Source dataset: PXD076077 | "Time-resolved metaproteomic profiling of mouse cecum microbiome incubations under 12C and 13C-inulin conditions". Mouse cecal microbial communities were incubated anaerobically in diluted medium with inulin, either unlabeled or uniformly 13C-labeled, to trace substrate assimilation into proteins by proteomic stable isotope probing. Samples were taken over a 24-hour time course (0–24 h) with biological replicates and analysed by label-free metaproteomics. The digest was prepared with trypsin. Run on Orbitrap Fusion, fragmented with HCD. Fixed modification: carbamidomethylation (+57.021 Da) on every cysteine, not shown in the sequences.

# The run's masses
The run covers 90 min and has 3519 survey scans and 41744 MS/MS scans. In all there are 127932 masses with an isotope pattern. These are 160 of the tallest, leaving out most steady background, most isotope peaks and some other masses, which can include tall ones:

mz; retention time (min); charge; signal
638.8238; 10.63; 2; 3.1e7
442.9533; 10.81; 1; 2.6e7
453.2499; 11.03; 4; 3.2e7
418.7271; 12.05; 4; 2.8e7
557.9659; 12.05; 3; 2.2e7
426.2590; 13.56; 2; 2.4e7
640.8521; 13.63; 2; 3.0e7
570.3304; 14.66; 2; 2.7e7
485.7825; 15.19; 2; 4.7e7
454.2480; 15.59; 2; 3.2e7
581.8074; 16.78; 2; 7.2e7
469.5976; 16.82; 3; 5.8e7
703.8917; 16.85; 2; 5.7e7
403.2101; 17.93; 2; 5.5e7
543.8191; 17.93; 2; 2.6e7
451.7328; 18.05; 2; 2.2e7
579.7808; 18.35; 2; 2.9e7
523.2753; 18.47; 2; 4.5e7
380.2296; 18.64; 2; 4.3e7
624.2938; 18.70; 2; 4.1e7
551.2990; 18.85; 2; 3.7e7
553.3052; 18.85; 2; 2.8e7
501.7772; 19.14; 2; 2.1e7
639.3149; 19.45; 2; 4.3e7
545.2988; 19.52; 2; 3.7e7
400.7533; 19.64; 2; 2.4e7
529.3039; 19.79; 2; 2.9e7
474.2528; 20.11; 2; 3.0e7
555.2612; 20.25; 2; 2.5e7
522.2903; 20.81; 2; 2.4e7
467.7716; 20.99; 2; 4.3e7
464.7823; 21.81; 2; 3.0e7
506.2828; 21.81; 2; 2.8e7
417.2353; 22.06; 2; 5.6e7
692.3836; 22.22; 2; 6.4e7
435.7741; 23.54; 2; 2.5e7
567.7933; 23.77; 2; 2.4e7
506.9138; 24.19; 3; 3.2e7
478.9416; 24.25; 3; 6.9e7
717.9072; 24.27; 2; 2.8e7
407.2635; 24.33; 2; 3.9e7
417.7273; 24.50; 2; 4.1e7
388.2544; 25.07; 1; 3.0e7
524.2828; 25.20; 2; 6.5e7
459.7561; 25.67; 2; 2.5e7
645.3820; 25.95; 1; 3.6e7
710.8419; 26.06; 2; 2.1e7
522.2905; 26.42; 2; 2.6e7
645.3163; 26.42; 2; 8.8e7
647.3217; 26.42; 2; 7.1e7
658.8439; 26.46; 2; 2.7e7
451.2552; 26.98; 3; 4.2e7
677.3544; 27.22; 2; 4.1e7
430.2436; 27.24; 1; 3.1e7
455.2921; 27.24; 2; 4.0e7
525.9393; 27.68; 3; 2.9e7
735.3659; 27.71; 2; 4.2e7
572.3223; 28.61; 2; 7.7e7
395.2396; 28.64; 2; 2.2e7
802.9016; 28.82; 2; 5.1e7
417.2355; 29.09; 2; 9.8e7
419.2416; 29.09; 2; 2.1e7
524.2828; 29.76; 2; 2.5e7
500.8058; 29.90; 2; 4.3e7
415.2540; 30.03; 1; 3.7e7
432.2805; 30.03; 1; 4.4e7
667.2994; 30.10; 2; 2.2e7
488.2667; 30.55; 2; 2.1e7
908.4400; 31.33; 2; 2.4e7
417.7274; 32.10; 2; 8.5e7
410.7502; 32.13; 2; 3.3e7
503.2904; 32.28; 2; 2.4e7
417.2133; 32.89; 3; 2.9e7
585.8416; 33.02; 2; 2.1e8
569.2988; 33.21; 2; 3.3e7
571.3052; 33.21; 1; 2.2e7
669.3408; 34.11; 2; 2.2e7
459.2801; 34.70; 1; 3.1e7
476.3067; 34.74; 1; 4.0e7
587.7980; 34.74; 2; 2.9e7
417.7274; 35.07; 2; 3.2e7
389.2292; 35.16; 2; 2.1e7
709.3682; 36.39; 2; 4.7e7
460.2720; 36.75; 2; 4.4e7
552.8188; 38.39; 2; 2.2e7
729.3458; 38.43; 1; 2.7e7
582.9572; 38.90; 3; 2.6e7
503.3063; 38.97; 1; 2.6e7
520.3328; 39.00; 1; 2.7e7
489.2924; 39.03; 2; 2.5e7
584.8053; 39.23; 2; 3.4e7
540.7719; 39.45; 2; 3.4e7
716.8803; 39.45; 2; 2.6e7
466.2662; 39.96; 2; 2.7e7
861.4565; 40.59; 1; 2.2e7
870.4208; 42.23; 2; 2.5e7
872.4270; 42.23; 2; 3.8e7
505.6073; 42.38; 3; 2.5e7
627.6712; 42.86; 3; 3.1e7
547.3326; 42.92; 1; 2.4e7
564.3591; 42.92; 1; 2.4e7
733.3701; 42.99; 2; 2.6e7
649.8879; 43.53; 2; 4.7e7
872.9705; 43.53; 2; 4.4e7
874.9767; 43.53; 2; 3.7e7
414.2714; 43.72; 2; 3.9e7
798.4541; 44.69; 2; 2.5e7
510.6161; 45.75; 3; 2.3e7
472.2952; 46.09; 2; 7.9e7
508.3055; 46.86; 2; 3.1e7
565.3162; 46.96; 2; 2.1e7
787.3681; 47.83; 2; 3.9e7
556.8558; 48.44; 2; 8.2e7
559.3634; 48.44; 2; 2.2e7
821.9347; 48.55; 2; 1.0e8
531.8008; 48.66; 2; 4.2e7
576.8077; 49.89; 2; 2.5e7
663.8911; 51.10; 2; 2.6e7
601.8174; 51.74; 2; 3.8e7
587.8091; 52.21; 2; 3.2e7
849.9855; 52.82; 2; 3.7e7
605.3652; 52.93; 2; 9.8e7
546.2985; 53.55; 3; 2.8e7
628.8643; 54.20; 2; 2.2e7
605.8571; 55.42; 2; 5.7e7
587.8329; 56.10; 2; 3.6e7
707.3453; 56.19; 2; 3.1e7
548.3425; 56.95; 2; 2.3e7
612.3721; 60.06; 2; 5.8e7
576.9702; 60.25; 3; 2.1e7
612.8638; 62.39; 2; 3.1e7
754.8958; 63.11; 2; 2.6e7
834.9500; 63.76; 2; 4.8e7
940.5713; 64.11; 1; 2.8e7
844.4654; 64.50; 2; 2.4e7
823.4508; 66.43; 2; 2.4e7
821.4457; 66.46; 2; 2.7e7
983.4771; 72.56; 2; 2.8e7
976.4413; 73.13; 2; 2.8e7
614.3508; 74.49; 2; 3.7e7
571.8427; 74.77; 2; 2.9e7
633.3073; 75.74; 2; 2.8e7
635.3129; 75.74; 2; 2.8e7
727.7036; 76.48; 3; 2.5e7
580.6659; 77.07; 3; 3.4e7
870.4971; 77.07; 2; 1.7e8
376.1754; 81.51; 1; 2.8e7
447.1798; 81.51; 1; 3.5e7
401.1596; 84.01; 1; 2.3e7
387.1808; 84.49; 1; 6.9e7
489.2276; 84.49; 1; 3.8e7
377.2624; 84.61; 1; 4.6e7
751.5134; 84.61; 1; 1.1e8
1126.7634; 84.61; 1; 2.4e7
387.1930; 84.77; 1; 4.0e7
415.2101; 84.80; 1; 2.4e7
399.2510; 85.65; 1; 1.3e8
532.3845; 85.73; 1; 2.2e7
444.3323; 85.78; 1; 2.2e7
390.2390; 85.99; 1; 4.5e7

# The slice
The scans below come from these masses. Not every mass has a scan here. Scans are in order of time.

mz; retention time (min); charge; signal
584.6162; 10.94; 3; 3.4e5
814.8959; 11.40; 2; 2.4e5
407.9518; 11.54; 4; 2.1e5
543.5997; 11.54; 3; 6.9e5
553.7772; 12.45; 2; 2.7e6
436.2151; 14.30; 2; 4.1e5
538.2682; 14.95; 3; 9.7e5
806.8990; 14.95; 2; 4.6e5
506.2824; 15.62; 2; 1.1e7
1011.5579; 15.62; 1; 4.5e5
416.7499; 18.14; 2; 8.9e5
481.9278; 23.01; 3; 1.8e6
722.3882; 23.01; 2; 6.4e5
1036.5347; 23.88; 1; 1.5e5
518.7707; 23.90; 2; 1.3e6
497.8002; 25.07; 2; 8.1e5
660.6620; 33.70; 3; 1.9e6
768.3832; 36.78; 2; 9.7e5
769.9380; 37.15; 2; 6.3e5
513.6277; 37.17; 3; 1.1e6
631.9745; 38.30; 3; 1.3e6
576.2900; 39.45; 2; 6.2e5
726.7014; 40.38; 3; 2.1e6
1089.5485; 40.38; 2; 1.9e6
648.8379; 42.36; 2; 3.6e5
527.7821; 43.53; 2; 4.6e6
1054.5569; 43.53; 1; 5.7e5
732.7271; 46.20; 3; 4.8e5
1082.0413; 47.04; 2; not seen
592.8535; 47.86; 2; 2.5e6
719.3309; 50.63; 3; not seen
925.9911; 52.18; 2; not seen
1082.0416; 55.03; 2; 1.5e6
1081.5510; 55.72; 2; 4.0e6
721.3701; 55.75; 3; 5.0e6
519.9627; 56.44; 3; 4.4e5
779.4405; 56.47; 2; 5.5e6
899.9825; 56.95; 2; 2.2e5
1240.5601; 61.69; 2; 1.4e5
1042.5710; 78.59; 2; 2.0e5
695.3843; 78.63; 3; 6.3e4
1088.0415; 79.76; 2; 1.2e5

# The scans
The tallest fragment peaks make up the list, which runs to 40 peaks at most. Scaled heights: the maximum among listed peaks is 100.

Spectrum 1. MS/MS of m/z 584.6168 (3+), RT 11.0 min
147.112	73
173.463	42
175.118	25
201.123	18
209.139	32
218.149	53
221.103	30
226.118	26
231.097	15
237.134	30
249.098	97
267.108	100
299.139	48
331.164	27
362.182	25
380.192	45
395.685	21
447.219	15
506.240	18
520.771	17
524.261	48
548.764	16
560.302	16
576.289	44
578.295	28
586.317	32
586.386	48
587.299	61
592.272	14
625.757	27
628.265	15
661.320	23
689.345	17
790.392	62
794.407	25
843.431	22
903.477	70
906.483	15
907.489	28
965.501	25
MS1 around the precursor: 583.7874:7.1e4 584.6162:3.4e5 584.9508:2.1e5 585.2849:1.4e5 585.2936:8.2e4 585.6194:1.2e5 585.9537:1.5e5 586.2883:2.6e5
Top candidate: RGYFHETDEDINKK
Assignment confidence: 90%
Ions assigned:
147.112	y1
331.164	b5++
395.685	b6++
524.261	b4
625.757	b10++
661.320	b5

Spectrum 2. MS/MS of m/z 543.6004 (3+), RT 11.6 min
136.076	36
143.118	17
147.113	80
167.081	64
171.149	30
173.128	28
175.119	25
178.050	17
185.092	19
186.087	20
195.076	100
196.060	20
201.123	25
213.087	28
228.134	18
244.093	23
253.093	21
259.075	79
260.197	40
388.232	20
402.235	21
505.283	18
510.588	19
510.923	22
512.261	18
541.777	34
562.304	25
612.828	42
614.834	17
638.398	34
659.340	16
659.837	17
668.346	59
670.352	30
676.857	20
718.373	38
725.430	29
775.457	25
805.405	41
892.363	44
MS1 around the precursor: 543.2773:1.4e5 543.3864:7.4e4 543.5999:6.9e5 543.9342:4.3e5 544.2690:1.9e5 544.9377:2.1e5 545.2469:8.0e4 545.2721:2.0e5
Top candidate: EM(ox)QTNSFHHQLIK
Assignment confidence: 99%
Ions assigned:
147.113	y1
213.087	b2-CH4SO
259.075	b2-H2O
260.197	y2
388.232	y6++
505.283	y8++
562.304	y9++
612.828	y10++
638.398	y5
668.346	y11-NH3++
676.857	y11++
775.457	y6

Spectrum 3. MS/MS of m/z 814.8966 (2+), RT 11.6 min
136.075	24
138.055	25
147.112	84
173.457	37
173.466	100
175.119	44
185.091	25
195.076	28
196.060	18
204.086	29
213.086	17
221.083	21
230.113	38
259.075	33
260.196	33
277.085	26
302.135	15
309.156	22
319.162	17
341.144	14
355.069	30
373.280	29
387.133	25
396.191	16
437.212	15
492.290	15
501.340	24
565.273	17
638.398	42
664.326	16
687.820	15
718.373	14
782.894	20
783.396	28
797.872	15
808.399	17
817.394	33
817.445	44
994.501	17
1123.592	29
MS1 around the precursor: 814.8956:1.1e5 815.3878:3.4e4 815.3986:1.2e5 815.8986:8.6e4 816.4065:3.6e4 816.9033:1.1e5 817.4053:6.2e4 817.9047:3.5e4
Same neutral mass as scan 2, at another charge and at about the same time. The peaks in common include scan 2's y1, y2 and y5.
Top candidate: EM(ox)QTNSFHHQLIK
Assignment confidence: 99%
Ions assigned:
147.112	y1
213.086	b2-CH4SO
259.075	b2-H2O
260.196	y2
277.085	b2
341.144	b3-CH4SO
373.280	y3
387.133	b3-H2O
492.290	internal HQLI
501.340	y4
638.398	y5
782.894	p-CH4SO++
783.396	p-CH4SO++ 13C
1123.592	y9

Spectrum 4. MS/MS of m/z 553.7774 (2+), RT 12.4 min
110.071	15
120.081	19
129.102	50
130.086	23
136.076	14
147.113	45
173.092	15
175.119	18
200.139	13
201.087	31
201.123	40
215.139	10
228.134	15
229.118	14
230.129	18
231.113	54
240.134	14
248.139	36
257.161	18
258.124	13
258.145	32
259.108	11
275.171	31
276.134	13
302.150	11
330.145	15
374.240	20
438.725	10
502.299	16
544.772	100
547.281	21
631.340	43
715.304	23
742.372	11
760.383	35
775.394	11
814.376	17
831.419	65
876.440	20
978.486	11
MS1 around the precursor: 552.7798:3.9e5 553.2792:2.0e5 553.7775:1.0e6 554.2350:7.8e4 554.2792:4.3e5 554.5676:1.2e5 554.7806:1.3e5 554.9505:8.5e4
Top candidate: QFAEEQVQK
Assignment confidence: 99%
Ions assigned:
120.081	immonium F
129.102	y1-H2O
130.086	y1-NH3
147.113	y1
173.092	internal AE-CO
200.139	internal QV-CO
201.087	internal AE
228.134	internal QV
248.139	a2
257.161	y2-H2O
258.124	b2-H2O
258.145	y2-NH3
259.108	b2-NH3
275.171	y2
276.134	b2
330.145	b3-NH3
374.240	y3
502.299	y4
544.772	p-H2O++
631.340	y5
715.304	b6-H2O
742.372	y6-H2O
760.383	y6
814.376	b7-H2O
831.419	y7
978.486	y8

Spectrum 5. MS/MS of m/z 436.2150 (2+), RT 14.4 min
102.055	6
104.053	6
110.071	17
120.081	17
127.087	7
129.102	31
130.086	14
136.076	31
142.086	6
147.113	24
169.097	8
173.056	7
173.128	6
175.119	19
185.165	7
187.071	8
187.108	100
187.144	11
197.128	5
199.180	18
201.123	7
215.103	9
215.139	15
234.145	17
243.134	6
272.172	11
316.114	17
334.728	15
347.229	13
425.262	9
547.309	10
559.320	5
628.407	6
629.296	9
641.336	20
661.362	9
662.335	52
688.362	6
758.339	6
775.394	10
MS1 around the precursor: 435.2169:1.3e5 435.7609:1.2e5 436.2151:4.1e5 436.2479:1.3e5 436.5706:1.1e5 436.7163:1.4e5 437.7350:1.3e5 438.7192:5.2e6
Top candidate: IEYTSMK
Assignment confidence: 45%
Ions assigned:
102.055	immonium E
104.053	immonium M
129.102	y1-H2O
130.086	y1-NH3
136.076	immonium Y
147.113	y1
215.139	a2
243.134	b2
629.296	y5
758.339	y6

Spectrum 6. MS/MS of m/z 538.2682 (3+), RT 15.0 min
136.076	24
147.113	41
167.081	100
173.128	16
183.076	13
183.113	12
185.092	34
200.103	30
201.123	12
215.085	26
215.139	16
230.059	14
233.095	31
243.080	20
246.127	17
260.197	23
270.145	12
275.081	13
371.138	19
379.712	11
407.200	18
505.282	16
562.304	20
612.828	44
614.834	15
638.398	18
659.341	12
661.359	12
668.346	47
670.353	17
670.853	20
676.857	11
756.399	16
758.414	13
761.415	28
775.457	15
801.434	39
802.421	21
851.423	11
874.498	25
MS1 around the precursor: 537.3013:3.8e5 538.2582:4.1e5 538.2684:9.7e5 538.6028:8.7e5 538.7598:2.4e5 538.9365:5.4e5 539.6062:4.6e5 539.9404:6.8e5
Against scan 3, the neutral mass is about 16.00 Da lighter. The peaks in common include that scan's y1, y2 and y5.
Top candidate: EMQTNSFHHQLIK
Assignment confidence: 99%
Ions assigned:
147.113	y1
233.095	a2
243.080	b2-H2O
260.197	y2
371.138	b3-H2O
505.282	y8++
562.304	y9++
612.828	y10++
638.398	y5
668.346	y11-NH3++
676.857	y11++
775.457	y6

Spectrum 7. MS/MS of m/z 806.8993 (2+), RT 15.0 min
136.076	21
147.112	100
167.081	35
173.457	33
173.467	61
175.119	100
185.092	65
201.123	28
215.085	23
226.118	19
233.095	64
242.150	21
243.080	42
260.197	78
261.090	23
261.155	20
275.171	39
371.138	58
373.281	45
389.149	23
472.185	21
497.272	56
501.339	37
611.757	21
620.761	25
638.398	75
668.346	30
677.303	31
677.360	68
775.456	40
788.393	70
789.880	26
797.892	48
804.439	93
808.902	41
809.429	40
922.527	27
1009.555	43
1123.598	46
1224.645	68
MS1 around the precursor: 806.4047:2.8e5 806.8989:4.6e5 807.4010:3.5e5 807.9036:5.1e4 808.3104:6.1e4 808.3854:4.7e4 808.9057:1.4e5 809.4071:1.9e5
Same neutral mass as scan 6, in a different charge state and at about the same time. Shared peaks include scan 6's y1, y2, y5 and y6.
Top candidate: EMQTNSFHHQLIK
Assignment confidence: 99%
Ions assigned:
147.112	y1
233.095	a2
242.150	internal QL
243.080	b2-H2O
260.197	y2
261.090	b2
371.138	b3-H2O
373.281	y3
389.149	b3
472.185	b4-H2O
501.339	y4
611.757	b10-H2O++
620.761	b10++
638.398	y5
668.346	y11-NH3++
677.303	b11++
775.456	y6
797.892	p-H2O++
922.527	y7
1009.555	y8
1123.598	y9
1224.645	y10

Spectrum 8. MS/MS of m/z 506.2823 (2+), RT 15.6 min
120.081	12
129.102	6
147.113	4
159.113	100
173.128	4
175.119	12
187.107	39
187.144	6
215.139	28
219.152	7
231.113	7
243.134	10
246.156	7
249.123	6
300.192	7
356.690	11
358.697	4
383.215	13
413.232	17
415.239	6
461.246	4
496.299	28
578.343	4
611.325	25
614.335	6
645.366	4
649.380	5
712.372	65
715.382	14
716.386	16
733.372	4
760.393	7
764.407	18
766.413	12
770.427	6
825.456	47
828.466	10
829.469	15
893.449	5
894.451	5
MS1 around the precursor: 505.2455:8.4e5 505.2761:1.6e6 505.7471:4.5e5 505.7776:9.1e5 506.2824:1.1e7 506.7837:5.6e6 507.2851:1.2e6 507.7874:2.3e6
Top candidate: SVITDIHAR
Assignment confidence: 99%
Ions assigned:
159.113	a2
175.119	y1
187.107	b2
187.144	internal IT-CO
215.139	internal IT
246.156	y2
300.192	b3
356.690	y6++
383.215	y3
413.232	y7++
496.299	y4
611.325	y5
712.372	y6
766.413	b7
825.456	y7

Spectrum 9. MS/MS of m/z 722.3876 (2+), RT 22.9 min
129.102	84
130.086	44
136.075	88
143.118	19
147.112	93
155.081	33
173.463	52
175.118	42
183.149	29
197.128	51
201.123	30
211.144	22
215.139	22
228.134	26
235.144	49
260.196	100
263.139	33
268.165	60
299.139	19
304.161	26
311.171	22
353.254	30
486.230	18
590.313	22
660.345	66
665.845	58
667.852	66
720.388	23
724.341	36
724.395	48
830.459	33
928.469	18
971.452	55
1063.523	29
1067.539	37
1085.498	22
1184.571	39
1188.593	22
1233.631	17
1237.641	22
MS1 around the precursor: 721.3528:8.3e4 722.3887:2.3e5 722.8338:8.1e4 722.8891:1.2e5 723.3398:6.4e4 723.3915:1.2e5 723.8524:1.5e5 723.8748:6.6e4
Top candidate: LPGITEKDTNDIK
Assignment confidence: 99%
Ions assigned:
129.102	y1-H2O
130.086	y1-NH3
147.112	y1
183.149	a2
211.144	b2
260.196	y2
268.165	b3
590.313	y5
665.845	y12++
1063.523	y9
1184.571	b11
1233.631	y11

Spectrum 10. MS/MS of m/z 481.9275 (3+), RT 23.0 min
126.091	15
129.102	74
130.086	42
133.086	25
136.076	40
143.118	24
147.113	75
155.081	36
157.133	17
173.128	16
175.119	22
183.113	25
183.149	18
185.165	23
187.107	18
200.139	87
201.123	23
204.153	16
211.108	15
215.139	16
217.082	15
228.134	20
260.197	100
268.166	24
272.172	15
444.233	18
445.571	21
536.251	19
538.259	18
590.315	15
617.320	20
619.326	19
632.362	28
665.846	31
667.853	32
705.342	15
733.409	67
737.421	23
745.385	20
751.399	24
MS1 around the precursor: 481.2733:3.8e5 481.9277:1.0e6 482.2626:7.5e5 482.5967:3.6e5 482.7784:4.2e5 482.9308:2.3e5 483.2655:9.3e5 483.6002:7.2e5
Same neutral mass as scan 9, at another charge and at about the same time. The peaks in common include that scan's b3, y1, y2, y5 and y12++.
Top candidate: LPGITEKDTNDIK
Assignment confidence: 99%
Ions assigned:
129.102	y1-H2O
130.086	y1-NH3
147.113	y1
183.149	a2
260.197	y2
268.166	b3
444.233	y12+++
590.315	y5
617.320	y11++
665.846	y12++
705.342	y6

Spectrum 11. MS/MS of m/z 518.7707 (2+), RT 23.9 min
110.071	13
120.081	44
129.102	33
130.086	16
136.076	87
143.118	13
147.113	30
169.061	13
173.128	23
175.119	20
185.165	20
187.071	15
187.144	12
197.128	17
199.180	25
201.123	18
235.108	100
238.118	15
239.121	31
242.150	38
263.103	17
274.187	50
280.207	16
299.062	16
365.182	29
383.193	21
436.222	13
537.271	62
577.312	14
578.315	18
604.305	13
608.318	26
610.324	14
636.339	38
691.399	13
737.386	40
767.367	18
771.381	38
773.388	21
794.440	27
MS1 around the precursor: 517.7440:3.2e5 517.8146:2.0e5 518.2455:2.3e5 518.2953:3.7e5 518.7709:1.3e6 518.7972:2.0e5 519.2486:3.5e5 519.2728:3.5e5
Top candidate: EGLTVTSAMK
Assignment confidence: 99%
Ions assigned:
129.102	y1-H2O
130.086	y1-NH3
147.113	y1
169.061	b2-H2O
187.071	b2
383.193	b4-H2O
436.222	y4
537.271	y5
636.339	y6
737.386	y7

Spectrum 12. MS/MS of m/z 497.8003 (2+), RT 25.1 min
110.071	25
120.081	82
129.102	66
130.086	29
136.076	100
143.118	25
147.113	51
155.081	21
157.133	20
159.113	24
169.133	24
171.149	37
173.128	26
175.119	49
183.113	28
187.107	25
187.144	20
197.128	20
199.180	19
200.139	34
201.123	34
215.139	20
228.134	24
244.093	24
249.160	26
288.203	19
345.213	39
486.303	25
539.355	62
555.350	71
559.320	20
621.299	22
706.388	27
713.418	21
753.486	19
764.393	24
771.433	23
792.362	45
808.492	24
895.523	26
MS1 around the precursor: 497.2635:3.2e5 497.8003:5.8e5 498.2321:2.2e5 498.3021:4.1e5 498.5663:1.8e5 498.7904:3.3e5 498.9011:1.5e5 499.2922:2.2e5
Top candidate: VSGPVPLPTK
Assignment confidence: 99%
Ions assigned:
129.102	y1-H2O
130.086	y1-NH3
147.113	y1
159.113	a2
187.107	b2
345.213	y3
555.350	y5
808.492	y8
895.523	y9

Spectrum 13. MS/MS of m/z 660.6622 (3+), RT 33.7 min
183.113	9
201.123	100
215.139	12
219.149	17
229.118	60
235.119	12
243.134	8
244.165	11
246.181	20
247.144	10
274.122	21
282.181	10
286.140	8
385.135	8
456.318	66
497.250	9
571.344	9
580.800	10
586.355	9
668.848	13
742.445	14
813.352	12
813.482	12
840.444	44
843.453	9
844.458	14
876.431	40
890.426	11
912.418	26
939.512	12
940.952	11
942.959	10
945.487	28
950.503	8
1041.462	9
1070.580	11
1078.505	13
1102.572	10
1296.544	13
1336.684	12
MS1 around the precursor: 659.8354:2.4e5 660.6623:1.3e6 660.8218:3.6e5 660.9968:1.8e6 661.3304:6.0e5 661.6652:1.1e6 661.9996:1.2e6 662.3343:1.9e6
Top candidate: IDGSAEAPHYVPGDDPIVK
Assignment confidence: 60%
Not ruled out: VEGSAEAPHYVPGDDPIVK (confidence 30%)
The evidence is split between these peptides.
Ions assigned for the leading candidate:
201.123	a2
229.118	b2
235.119	internal PH
246.181	y2
286.140	b3
385.135	internal PGDD
456.318	y4
497.250	internal PHYV
571.344	y5
668.848	y12++
840.444	y8
876.431	y17++
939.512	y9
1041.462	b10
1102.572	y10
1336.684	y12

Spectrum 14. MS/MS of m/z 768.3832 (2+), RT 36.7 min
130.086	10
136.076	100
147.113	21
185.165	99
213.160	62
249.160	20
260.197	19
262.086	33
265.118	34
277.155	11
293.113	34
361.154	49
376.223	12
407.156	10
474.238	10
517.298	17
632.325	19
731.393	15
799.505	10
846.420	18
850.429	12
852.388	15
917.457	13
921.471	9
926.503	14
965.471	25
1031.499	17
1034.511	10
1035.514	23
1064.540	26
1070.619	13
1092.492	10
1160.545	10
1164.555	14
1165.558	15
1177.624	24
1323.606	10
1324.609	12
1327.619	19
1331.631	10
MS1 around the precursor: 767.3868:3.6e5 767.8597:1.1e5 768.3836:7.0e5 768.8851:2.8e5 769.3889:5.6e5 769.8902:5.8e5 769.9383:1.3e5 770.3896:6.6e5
Top candidate: VLYENADVDQEIK
Assignment confidence: 99%
Ions assigned:
130.086	y1-NH3
136.076	immonium Y
147.113	y1
185.165	a2
213.160	b2
249.160	internal LY-CO
260.197	y2
265.118	internal YE-CO
277.155	internal LY
293.113	internal YE
376.223	b3
407.156	internal YEN
517.298	y4
632.325	y5
731.393	y6
846.420	y7
917.457	y8
1031.499	y9
1160.545	y10
1323.606	y11
1324.609	y11 13C

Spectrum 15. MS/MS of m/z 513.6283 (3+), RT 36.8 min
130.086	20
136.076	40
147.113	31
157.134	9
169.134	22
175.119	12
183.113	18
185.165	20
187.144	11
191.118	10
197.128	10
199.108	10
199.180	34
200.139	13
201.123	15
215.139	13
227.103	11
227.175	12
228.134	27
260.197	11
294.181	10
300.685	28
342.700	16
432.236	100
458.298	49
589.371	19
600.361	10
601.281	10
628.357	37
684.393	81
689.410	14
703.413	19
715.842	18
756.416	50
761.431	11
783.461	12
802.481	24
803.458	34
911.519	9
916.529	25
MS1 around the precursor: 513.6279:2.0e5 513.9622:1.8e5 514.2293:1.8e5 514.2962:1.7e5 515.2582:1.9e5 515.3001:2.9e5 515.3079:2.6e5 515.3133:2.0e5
Top candidate: RFQPVQVPEPTIK
Assignment confidence: 99%
Ions assigned:
130.086	y1-NH3
147.113	y1
169.134	internal PV-CO
187.144	internal TI-CO
197.128	internal PV
199.108	internal PT
200.139	internal VQ-CO
215.139	internal TI
227.103	internal PE
228.134	internal VQ
260.197	y2
342.700	y6++
432.236	b3
458.298	y4
600.361	a5
628.357	b5
684.393	y6
756.416	b6
783.461	y7
911.519	y8

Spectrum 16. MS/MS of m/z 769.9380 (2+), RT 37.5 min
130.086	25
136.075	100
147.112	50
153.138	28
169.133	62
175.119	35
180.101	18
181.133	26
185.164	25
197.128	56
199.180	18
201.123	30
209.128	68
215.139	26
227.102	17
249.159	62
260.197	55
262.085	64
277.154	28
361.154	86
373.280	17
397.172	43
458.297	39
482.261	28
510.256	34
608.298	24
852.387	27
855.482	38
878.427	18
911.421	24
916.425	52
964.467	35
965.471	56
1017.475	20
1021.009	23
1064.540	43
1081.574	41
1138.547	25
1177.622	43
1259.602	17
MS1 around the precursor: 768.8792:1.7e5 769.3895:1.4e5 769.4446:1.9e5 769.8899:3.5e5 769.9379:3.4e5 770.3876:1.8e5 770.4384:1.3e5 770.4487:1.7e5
Same neutral mass as scan 15, at another charge. Shared peaks include scan 15's y1, y2 and y4.
Top candidate: RFQPVQVPEPTIK
Assignment confidence: 90%
Ions assigned:
130.086	y1-NH3
147.112	y1
260.197	y2
458.297	y4
855.482	b7
1081.574	b9
Likely co-fragmented peptide: M(ox)NVLVLNCGSSSIK (2+, m/z 769.39): b2 262.085, b3 361.154, y8 852.387, y9 965.471, y10 1064.540, y11 1177.622

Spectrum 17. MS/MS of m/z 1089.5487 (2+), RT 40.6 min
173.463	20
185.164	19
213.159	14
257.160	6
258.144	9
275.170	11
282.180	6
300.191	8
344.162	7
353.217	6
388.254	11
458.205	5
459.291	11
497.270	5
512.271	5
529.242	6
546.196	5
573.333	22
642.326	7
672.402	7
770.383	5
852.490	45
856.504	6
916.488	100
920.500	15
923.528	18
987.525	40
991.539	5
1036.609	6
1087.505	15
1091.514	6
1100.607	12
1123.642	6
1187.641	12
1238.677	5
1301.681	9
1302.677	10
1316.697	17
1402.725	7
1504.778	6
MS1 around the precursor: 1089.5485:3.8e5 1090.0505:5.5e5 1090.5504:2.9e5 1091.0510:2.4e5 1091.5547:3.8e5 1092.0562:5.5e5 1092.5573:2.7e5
Top candidate: IVSAGSCTTNSLAPM(ox)VNALQK
Assignment confidence: 99%
Ions assigned:
185.164	a2
213.159	b2
257.160	y2-H2O
258.144	y2-NH3
275.170	y2
282.180	b3-H2O
300.191	b3
344.162	internal PM(ox)V
353.217	b4-H2O
388.254	y3
458.205	internal PM(ox)VN
459.291	y4
497.270	b6-H2O
529.242	internal PM(ox)VNA
573.333	y5
642.326	internal PM(ox)VNAL
672.402	y6
852.490	y8-CH4SO
916.488	y8
923.528	y9-CH4SO
987.525	y9
1036.609	y10-CH4SO
1100.607	y10
1123.642	y11-CH4SO
1187.641	y11
1301.681	y12
1302.677	y12 13C
1402.725	y13

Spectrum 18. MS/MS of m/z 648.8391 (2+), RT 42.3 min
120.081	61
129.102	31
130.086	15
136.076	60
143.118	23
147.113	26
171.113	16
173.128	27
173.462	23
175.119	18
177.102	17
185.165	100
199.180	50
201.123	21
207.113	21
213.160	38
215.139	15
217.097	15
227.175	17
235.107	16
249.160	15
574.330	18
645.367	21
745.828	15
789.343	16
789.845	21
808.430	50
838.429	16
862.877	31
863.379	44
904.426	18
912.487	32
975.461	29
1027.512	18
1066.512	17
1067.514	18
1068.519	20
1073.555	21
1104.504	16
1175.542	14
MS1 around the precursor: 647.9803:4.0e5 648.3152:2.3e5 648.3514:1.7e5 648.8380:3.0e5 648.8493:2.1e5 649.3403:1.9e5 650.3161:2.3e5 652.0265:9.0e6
Top candidate: GFANVYAGAIGTR
Assignment confidence: 90%
Ions assigned:
120.081	immonium F
136.076	immonium Y
175.119	y1
177.102	a2
574.330	y6
645.367	y7
808.430	y8

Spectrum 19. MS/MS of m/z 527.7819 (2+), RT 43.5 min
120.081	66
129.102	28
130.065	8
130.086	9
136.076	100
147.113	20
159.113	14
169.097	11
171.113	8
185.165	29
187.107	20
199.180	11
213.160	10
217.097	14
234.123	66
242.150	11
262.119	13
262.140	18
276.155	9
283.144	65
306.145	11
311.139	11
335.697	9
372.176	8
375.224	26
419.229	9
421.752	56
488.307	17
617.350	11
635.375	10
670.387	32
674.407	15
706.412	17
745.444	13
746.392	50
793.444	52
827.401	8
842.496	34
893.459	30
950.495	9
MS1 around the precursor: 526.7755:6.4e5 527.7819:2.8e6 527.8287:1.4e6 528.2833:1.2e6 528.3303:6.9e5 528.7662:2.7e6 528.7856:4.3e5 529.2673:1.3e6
Top candidate: NFSAFIVEK
Assignment confidence: 99%
Ions assigned:
120.081	immonium F
129.102	y1-H2O
130.086	y1-NH3
147.113	y1
234.123	a2
262.119	b2
276.155	y2
306.145	internal FSA
375.224	y3
419.229	internal SAFI
488.307	y4
635.375	y5
706.412	y6
793.444	y7

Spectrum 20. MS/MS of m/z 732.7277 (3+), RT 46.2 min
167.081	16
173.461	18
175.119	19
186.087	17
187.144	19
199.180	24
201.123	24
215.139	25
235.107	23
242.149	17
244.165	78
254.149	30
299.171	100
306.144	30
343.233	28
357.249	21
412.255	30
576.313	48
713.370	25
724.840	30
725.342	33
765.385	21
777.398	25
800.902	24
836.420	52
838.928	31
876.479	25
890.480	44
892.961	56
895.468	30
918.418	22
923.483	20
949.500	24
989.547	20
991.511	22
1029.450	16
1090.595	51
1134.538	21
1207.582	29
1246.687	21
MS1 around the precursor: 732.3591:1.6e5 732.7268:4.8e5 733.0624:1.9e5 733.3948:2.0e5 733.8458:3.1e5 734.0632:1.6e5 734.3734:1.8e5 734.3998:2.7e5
Top candidate: IGQILAATSEEELKHPFQGK
Assignment confidence: 90%
Ions assigned:
299.171	b3
412.255	b4
576.313	y5
713.370	y6
765.385	y13++
800.902	y14++
836.420	y15++
892.961	y16++
949.500	y17++

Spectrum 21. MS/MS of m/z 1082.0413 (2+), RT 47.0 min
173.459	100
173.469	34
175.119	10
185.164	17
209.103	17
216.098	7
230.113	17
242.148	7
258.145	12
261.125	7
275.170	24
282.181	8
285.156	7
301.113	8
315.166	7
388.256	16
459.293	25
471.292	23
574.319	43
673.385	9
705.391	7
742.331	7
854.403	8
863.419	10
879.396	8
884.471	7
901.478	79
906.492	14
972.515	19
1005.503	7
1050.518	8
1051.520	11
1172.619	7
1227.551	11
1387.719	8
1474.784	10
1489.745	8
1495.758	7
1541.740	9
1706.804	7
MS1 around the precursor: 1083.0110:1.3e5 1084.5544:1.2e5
Against scan 17, the neutral mass is about 15.01 Da lighter. Recurring here: that scan's y2, y3 and y4. Shifted by that mass: that scan's y8 to 901.478, y9 to 972.515, y11 to 1172.619, y13 to 1387.719.
Top candidate: IVSAGSCTTNSLAPMVN(deam)ALQK
Assignment confidence: 90%
Ions assigned:
185.164	a2
216.098	internal TN
242.148	internal LQ
258.145	y2-NH3
275.170	y2
282.181	b3-H2O
315.166	internal NSL
388.256	y3
459.293	y4
574.319	y5
673.385	y6
901.478	y8
972.515	y9
1172.619	y11
1387.719	y13

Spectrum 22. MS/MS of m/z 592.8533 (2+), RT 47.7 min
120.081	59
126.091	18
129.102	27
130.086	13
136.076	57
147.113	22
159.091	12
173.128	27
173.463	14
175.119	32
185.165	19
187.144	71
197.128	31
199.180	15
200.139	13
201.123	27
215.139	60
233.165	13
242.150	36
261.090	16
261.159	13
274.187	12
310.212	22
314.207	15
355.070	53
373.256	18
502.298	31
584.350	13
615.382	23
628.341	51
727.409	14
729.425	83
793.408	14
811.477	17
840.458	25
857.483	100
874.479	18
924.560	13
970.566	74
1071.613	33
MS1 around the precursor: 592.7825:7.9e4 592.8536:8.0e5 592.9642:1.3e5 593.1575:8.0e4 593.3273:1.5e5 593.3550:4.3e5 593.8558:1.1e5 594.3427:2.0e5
Top candidate: ITIQNLEVVR
Assignment confidence: 99%
Ions assigned:
175.119	y1
187.144	a2
197.128	b2-H2O
215.139	b2
242.150	internal IQ
274.187	y2
310.212	b3-H2O
373.256	y3
502.298	y4
615.382	y5
729.425	y6
840.458	y7-NH3
857.483	y7
970.566	y8
1071.613	y9

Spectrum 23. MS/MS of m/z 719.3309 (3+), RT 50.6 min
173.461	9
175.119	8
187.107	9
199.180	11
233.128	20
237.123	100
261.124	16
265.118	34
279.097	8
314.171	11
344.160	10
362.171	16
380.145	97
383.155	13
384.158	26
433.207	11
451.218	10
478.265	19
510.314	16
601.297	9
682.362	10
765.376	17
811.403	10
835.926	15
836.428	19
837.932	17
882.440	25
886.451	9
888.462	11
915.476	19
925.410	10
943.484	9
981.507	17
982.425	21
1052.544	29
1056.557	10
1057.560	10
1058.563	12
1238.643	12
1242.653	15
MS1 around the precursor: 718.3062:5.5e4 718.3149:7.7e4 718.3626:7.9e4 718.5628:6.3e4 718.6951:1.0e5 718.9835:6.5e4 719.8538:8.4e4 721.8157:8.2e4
Top candidate: QPLLEFSGACAGCGETPYAK
Assignment confidence: 90%
Ions assigned:
478.265	y4
765.376	y7
925.410	y8
943.484	b9
982.425	y9

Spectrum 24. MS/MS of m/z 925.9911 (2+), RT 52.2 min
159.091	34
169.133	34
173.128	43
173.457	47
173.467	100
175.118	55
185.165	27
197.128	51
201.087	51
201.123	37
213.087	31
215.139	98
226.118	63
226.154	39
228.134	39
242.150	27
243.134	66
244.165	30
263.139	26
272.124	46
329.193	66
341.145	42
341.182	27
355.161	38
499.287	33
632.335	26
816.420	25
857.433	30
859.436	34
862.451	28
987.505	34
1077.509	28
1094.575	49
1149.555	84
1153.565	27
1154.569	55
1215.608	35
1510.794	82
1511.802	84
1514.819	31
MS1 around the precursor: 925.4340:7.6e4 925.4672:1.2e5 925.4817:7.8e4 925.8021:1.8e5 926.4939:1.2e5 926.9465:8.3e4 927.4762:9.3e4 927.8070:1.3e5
Top candidate: DPKPVVEVQWPLNSSR
Assignment confidence: 90%
Ions assigned:
159.091	immonium W
175.118	y1
213.087	b2
341.182	b3
859.436	y7
987.505	y8
1215.608	y10
1510.794	y13
1511.802	y13 13C

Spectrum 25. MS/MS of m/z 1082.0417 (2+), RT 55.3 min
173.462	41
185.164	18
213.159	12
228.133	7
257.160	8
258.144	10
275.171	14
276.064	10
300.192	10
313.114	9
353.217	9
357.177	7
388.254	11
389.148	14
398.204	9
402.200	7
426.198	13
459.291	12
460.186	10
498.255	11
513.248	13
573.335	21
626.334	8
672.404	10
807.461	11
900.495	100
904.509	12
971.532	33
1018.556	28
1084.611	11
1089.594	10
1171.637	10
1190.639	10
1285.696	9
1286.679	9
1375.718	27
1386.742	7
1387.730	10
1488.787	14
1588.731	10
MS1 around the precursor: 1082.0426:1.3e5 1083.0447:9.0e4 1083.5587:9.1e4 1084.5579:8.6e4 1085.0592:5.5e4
Same precursor as scan 21, but 8 min later. A modification may sit on another residue here, which would move the fragments between the two sites. Recurring here: that scan's y2, y3, y4 and y13.
Top candidate: IVSAGSCTTN(deam)SLAPMVNALQK
Assignment confidence: 75%
Ions assigned:
185.164	a2
213.159	b2
257.160	y2-H2O
258.144	y2-NH3
275.171	y2
300.192	b3
353.217	b4-H2O
388.254	y3
459.291	y4
513.248	internal PMVNA
573.335	y5
626.334	internal PMVNAL
672.404	y6
900.495	y8
971.532	y9
1084.611	y10
1171.637	y11
1286.679	y12
1387.730	y13

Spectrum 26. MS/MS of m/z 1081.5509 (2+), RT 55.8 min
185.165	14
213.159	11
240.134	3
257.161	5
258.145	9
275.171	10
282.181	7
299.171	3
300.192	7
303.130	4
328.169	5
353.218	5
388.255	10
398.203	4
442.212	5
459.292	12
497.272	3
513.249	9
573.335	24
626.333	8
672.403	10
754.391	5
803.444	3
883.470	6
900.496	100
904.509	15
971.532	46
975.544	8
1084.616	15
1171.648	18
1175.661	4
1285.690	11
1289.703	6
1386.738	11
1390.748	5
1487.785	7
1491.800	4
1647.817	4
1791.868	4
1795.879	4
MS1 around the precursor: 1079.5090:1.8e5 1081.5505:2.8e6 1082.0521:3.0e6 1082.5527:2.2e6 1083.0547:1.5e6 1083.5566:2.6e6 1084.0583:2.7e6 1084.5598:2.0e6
Compared with scan 21, this peptide measures about 0.98 Da lighter. The peaks in common include that scan's y2, y3 and y4. Shifted by that mass: that scan's y5 to 573.335, y6 to 672.403, y8 to 900.496, y9 to 971.532, y11 to 1171.648.
Top candidate: IVSAGSCTTNSLAPMVNALQK
Assignment confidence: 99%
Ions assigned:
185.165	a2
213.159	b2
257.161	y2-H2O
258.145	y2-NH3
275.171	y2
282.181	b3-H2O
299.171	internal NAL
300.192	b3
303.130	internal TNS
328.169	internal PMV
353.218	b4-H2O
388.255	y3
442.212	internal PMVN
459.292	y4
497.272	b6-H2O
513.249	internal PMVNA
573.335	y5
626.333	internal PMVNAL
672.403	y6
803.444	y7
883.470	y8-NH3
900.496	y8
971.532	y9
1084.616	y10
1171.648	y11
1285.690	y12
1386.738	y13
1487.785	y14
1647.817	y15
1791.868	y17

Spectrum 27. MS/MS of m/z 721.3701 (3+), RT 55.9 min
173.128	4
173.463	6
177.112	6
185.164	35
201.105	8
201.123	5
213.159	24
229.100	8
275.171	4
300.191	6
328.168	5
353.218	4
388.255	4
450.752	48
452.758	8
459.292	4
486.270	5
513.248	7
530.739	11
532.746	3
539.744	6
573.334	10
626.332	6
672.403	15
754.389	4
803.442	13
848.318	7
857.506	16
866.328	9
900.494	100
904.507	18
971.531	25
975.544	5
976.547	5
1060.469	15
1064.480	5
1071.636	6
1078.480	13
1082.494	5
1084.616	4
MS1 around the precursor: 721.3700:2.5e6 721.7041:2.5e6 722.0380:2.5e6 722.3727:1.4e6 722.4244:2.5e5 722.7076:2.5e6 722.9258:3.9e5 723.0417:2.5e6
The same neutral mass as scan 26, in a different charge state and at about the same time. The peaks in common include scan 26's y3, y4, y5, y6, y7, y8, y9 and y10.
Top candidate: IVSAGSCTTNSLAPMVNALQK
Assignment confidence: 99%
Ions assigned:
173.128	internal SL-CO
185.164	a2
201.105	internal PM-CO
201.123	internal SL
213.159	b2
229.100	internal PM
275.171	y2
300.191	b3
328.168	internal PMV
353.218	b4-H2O
388.255	y3
450.752	y8++
459.292	y4
486.270	y9++
513.248	internal PMVNA
573.334	y5
626.332	internal PMVNAL
672.403	y6
803.442	y7
900.494	y8
971.531	y9
1060.469	b11-H2O
1078.480	b11
1084.616	y10

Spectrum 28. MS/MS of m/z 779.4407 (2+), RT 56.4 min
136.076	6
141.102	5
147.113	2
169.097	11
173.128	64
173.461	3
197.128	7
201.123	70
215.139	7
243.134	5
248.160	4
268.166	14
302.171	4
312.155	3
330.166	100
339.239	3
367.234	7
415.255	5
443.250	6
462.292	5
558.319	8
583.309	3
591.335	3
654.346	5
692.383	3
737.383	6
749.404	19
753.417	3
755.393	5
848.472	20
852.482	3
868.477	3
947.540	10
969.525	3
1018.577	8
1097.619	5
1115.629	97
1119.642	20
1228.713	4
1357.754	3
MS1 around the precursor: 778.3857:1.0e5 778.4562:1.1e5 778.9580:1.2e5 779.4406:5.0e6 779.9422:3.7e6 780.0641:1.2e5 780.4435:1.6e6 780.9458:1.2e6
Top candidate: SLEIPAVVGTETITK
Assignment confidence: 99%
Ions assigned:
141.102	internal PA-CO
147.113	y1
169.097	internal PA
173.128	a2
197.128	internal TI-H2O
201.123	b2
215.139	internal TI
243.134	internal LE
248.160	y2
268.166	internal PAV
302.171	a3
312.155	b3-H2O
330.166	b3
367.234	internal PAVV
415.255	a4
443.250	b4
462.292	y4
558.319	y11++
591.335	y5
692.383	y6
749.404	y7
848.472	y8
947.540	y9
1018.577	y10
1097.619	y11-H2O
1115.629	y11
1228.713	y12
1357.754	y13

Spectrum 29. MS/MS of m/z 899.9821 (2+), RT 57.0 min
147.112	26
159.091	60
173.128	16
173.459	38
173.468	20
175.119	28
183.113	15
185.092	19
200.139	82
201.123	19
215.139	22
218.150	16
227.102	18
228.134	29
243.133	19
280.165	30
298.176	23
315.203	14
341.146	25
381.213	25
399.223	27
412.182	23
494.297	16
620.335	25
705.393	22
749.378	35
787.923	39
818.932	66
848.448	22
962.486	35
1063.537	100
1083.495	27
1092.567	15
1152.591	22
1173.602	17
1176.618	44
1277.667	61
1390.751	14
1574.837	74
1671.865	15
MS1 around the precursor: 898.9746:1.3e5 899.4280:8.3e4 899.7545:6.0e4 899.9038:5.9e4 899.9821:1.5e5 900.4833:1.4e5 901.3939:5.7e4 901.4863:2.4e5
Top candidate: KYEIIGEVFGVTTQSK
Assignment confidence: 60%
Ions assigned:
147.112	y1
1152.591	y11

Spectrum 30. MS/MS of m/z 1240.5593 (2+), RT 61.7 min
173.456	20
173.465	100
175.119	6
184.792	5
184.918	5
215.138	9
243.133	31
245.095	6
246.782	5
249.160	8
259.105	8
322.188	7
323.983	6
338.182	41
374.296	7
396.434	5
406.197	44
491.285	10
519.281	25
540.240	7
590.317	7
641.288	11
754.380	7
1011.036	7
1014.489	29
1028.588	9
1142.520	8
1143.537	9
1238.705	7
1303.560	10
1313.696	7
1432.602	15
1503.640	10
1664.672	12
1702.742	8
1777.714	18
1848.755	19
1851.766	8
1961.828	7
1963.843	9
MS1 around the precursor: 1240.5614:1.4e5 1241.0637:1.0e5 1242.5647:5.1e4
Top candidate: IEYIIANCAECEPYLTSDYR
Assignment confidence: 99%
Ions assigned:
175.119	y1
215.138	a2
243.133	b2
338.182	y2
406.197	b3
491.285	a4
519.281	b4
540.240	y4
641.288	y5
1014.489	y8
1143.537	y9
1303.560	y10
1432.602	y11
1503.640	y12
1777.714	y14
1848.755	y15
1961.828	y16

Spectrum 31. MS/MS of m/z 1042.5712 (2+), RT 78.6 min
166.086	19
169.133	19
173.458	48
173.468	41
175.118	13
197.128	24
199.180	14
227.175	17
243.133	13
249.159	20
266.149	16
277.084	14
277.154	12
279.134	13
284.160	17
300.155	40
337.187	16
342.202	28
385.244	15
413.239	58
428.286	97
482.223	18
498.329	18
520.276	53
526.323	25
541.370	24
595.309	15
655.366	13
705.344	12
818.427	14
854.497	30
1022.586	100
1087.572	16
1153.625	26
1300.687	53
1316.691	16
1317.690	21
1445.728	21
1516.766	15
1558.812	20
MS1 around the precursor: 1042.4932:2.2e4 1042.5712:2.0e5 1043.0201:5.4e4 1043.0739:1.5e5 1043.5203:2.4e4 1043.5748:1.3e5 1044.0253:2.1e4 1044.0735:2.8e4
Top candidate: LLDAIIEYMPAPTDIPAIK
Assignment confidence: 99%
Ions assigned:
199.180	a2
227.175	b2
243.133	internal IE
266.149	internal PAP
300.155	internal LDA
342.202	b3
385.244	a4
413.239	b4
428.286	y4
482.223	internal PAPTD
498.329	a5
526.323	b5
541.370	y5
595.309	internal PAPTDI
854.497	y8
1022.586	y10
1153.625	y11
1316.691	y12
1317.690	y12 13C
1445.728	y13
1558.812	y14

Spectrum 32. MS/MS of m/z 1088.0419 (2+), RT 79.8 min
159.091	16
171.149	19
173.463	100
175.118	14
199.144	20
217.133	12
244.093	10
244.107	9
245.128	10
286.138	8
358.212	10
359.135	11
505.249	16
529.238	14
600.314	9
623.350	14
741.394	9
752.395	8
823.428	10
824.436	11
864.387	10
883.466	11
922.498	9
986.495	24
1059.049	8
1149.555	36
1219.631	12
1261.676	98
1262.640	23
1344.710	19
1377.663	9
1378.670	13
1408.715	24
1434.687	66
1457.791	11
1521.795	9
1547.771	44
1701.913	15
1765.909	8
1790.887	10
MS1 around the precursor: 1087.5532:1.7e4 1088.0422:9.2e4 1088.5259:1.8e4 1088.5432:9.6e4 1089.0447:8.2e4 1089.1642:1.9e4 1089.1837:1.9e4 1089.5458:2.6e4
Top candidate: VVADGWLGDIYYAEATYLR
Assignment confidence: 99%
Ions assigned:
159.091	immonium W
171.149	a2
175.118	y1
199.144	b2
244.093	internal ADG
244.107	internal GW
286.138	internal VAD
359.135	internal DGW
623.350	y5
741.394	b7
752.395	y6
823.428	y7
986.495	y8
1149.555	y9
1262.640	y10
1377.663	y11
1378.670	y11 13C
1434.687	y12
1547.771	y13
1790.887	y15

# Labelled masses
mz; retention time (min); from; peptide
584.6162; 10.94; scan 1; RGYFHETDEDINKK
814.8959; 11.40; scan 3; EM(ox)QTNSFHHQLIK
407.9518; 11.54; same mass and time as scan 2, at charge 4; EM(ox)QTNSFHHQLIK
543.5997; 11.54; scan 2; EM(ox)QTNSFHHQLIK
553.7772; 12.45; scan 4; QFAEEQVQK
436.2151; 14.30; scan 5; IEYTSMK (only a guess)
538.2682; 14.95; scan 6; EMQTNSFHHQLIK
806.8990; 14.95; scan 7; EMQTNSFHHQLIK
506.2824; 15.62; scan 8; SVITDIHAR
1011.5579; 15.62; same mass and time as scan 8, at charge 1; SVITDIHAR
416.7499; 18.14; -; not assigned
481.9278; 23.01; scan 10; LPGITEKDTNDIK
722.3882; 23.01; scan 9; LPGITEKDTNDIK
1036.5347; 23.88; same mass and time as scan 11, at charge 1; EGLTVTSAMK
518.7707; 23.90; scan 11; EGLTVTSAMK
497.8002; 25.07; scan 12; VSGPVPLPTK
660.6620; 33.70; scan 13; IDGSAEAPHYVPGDDPIVK (uncertain)
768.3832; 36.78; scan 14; VLYENADVDQEIK
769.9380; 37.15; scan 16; RFQPVQVPEPTIK
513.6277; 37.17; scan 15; RFQPVQVPEPTIK
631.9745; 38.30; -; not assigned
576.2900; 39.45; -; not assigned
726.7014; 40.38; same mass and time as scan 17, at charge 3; IVSAGSCTTNSLAPM(ox)VNALQK
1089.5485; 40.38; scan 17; IVSAGSCTTNSLAPM(ox)VNALQK
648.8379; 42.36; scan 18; GFANVYAGAIGTR
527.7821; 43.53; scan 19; NFSAFIVEK
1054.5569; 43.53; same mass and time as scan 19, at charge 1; NFSAFIVEK
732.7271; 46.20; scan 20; IGQILAATSEEELKHPFQGK
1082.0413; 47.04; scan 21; IVSAGSCTTNSLAPMVN(deam)ALQK
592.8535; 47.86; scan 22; ITIQNLEVVR
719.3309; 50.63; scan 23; QPLLEFSGACAGCGETPYAK
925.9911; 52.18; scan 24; DPKPVVEVQWPLNSSR
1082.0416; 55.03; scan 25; IVSAGSCTTN(deam)SLAPMVNALQK (uncertain)
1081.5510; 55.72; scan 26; IVSAGSCTTNSLAPMVNALQK
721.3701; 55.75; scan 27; IVSAGSCTTNSLAPMVNALQK
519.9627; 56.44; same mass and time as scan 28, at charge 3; SLEIPAVVGTETITK
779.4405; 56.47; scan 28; SLEIPAVVGTETITK
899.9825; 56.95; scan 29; KYEIIGEVFGVTTQSK (uncertain)
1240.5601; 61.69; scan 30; IEYIIANCAECEPYLTSDYR
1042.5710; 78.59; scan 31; LLDAIIEYMPAPTDIPAIK
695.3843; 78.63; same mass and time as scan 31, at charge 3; LLDAIIEYMPAPTDIPAIK
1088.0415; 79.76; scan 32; VVADGWLGDIYYAEATYLR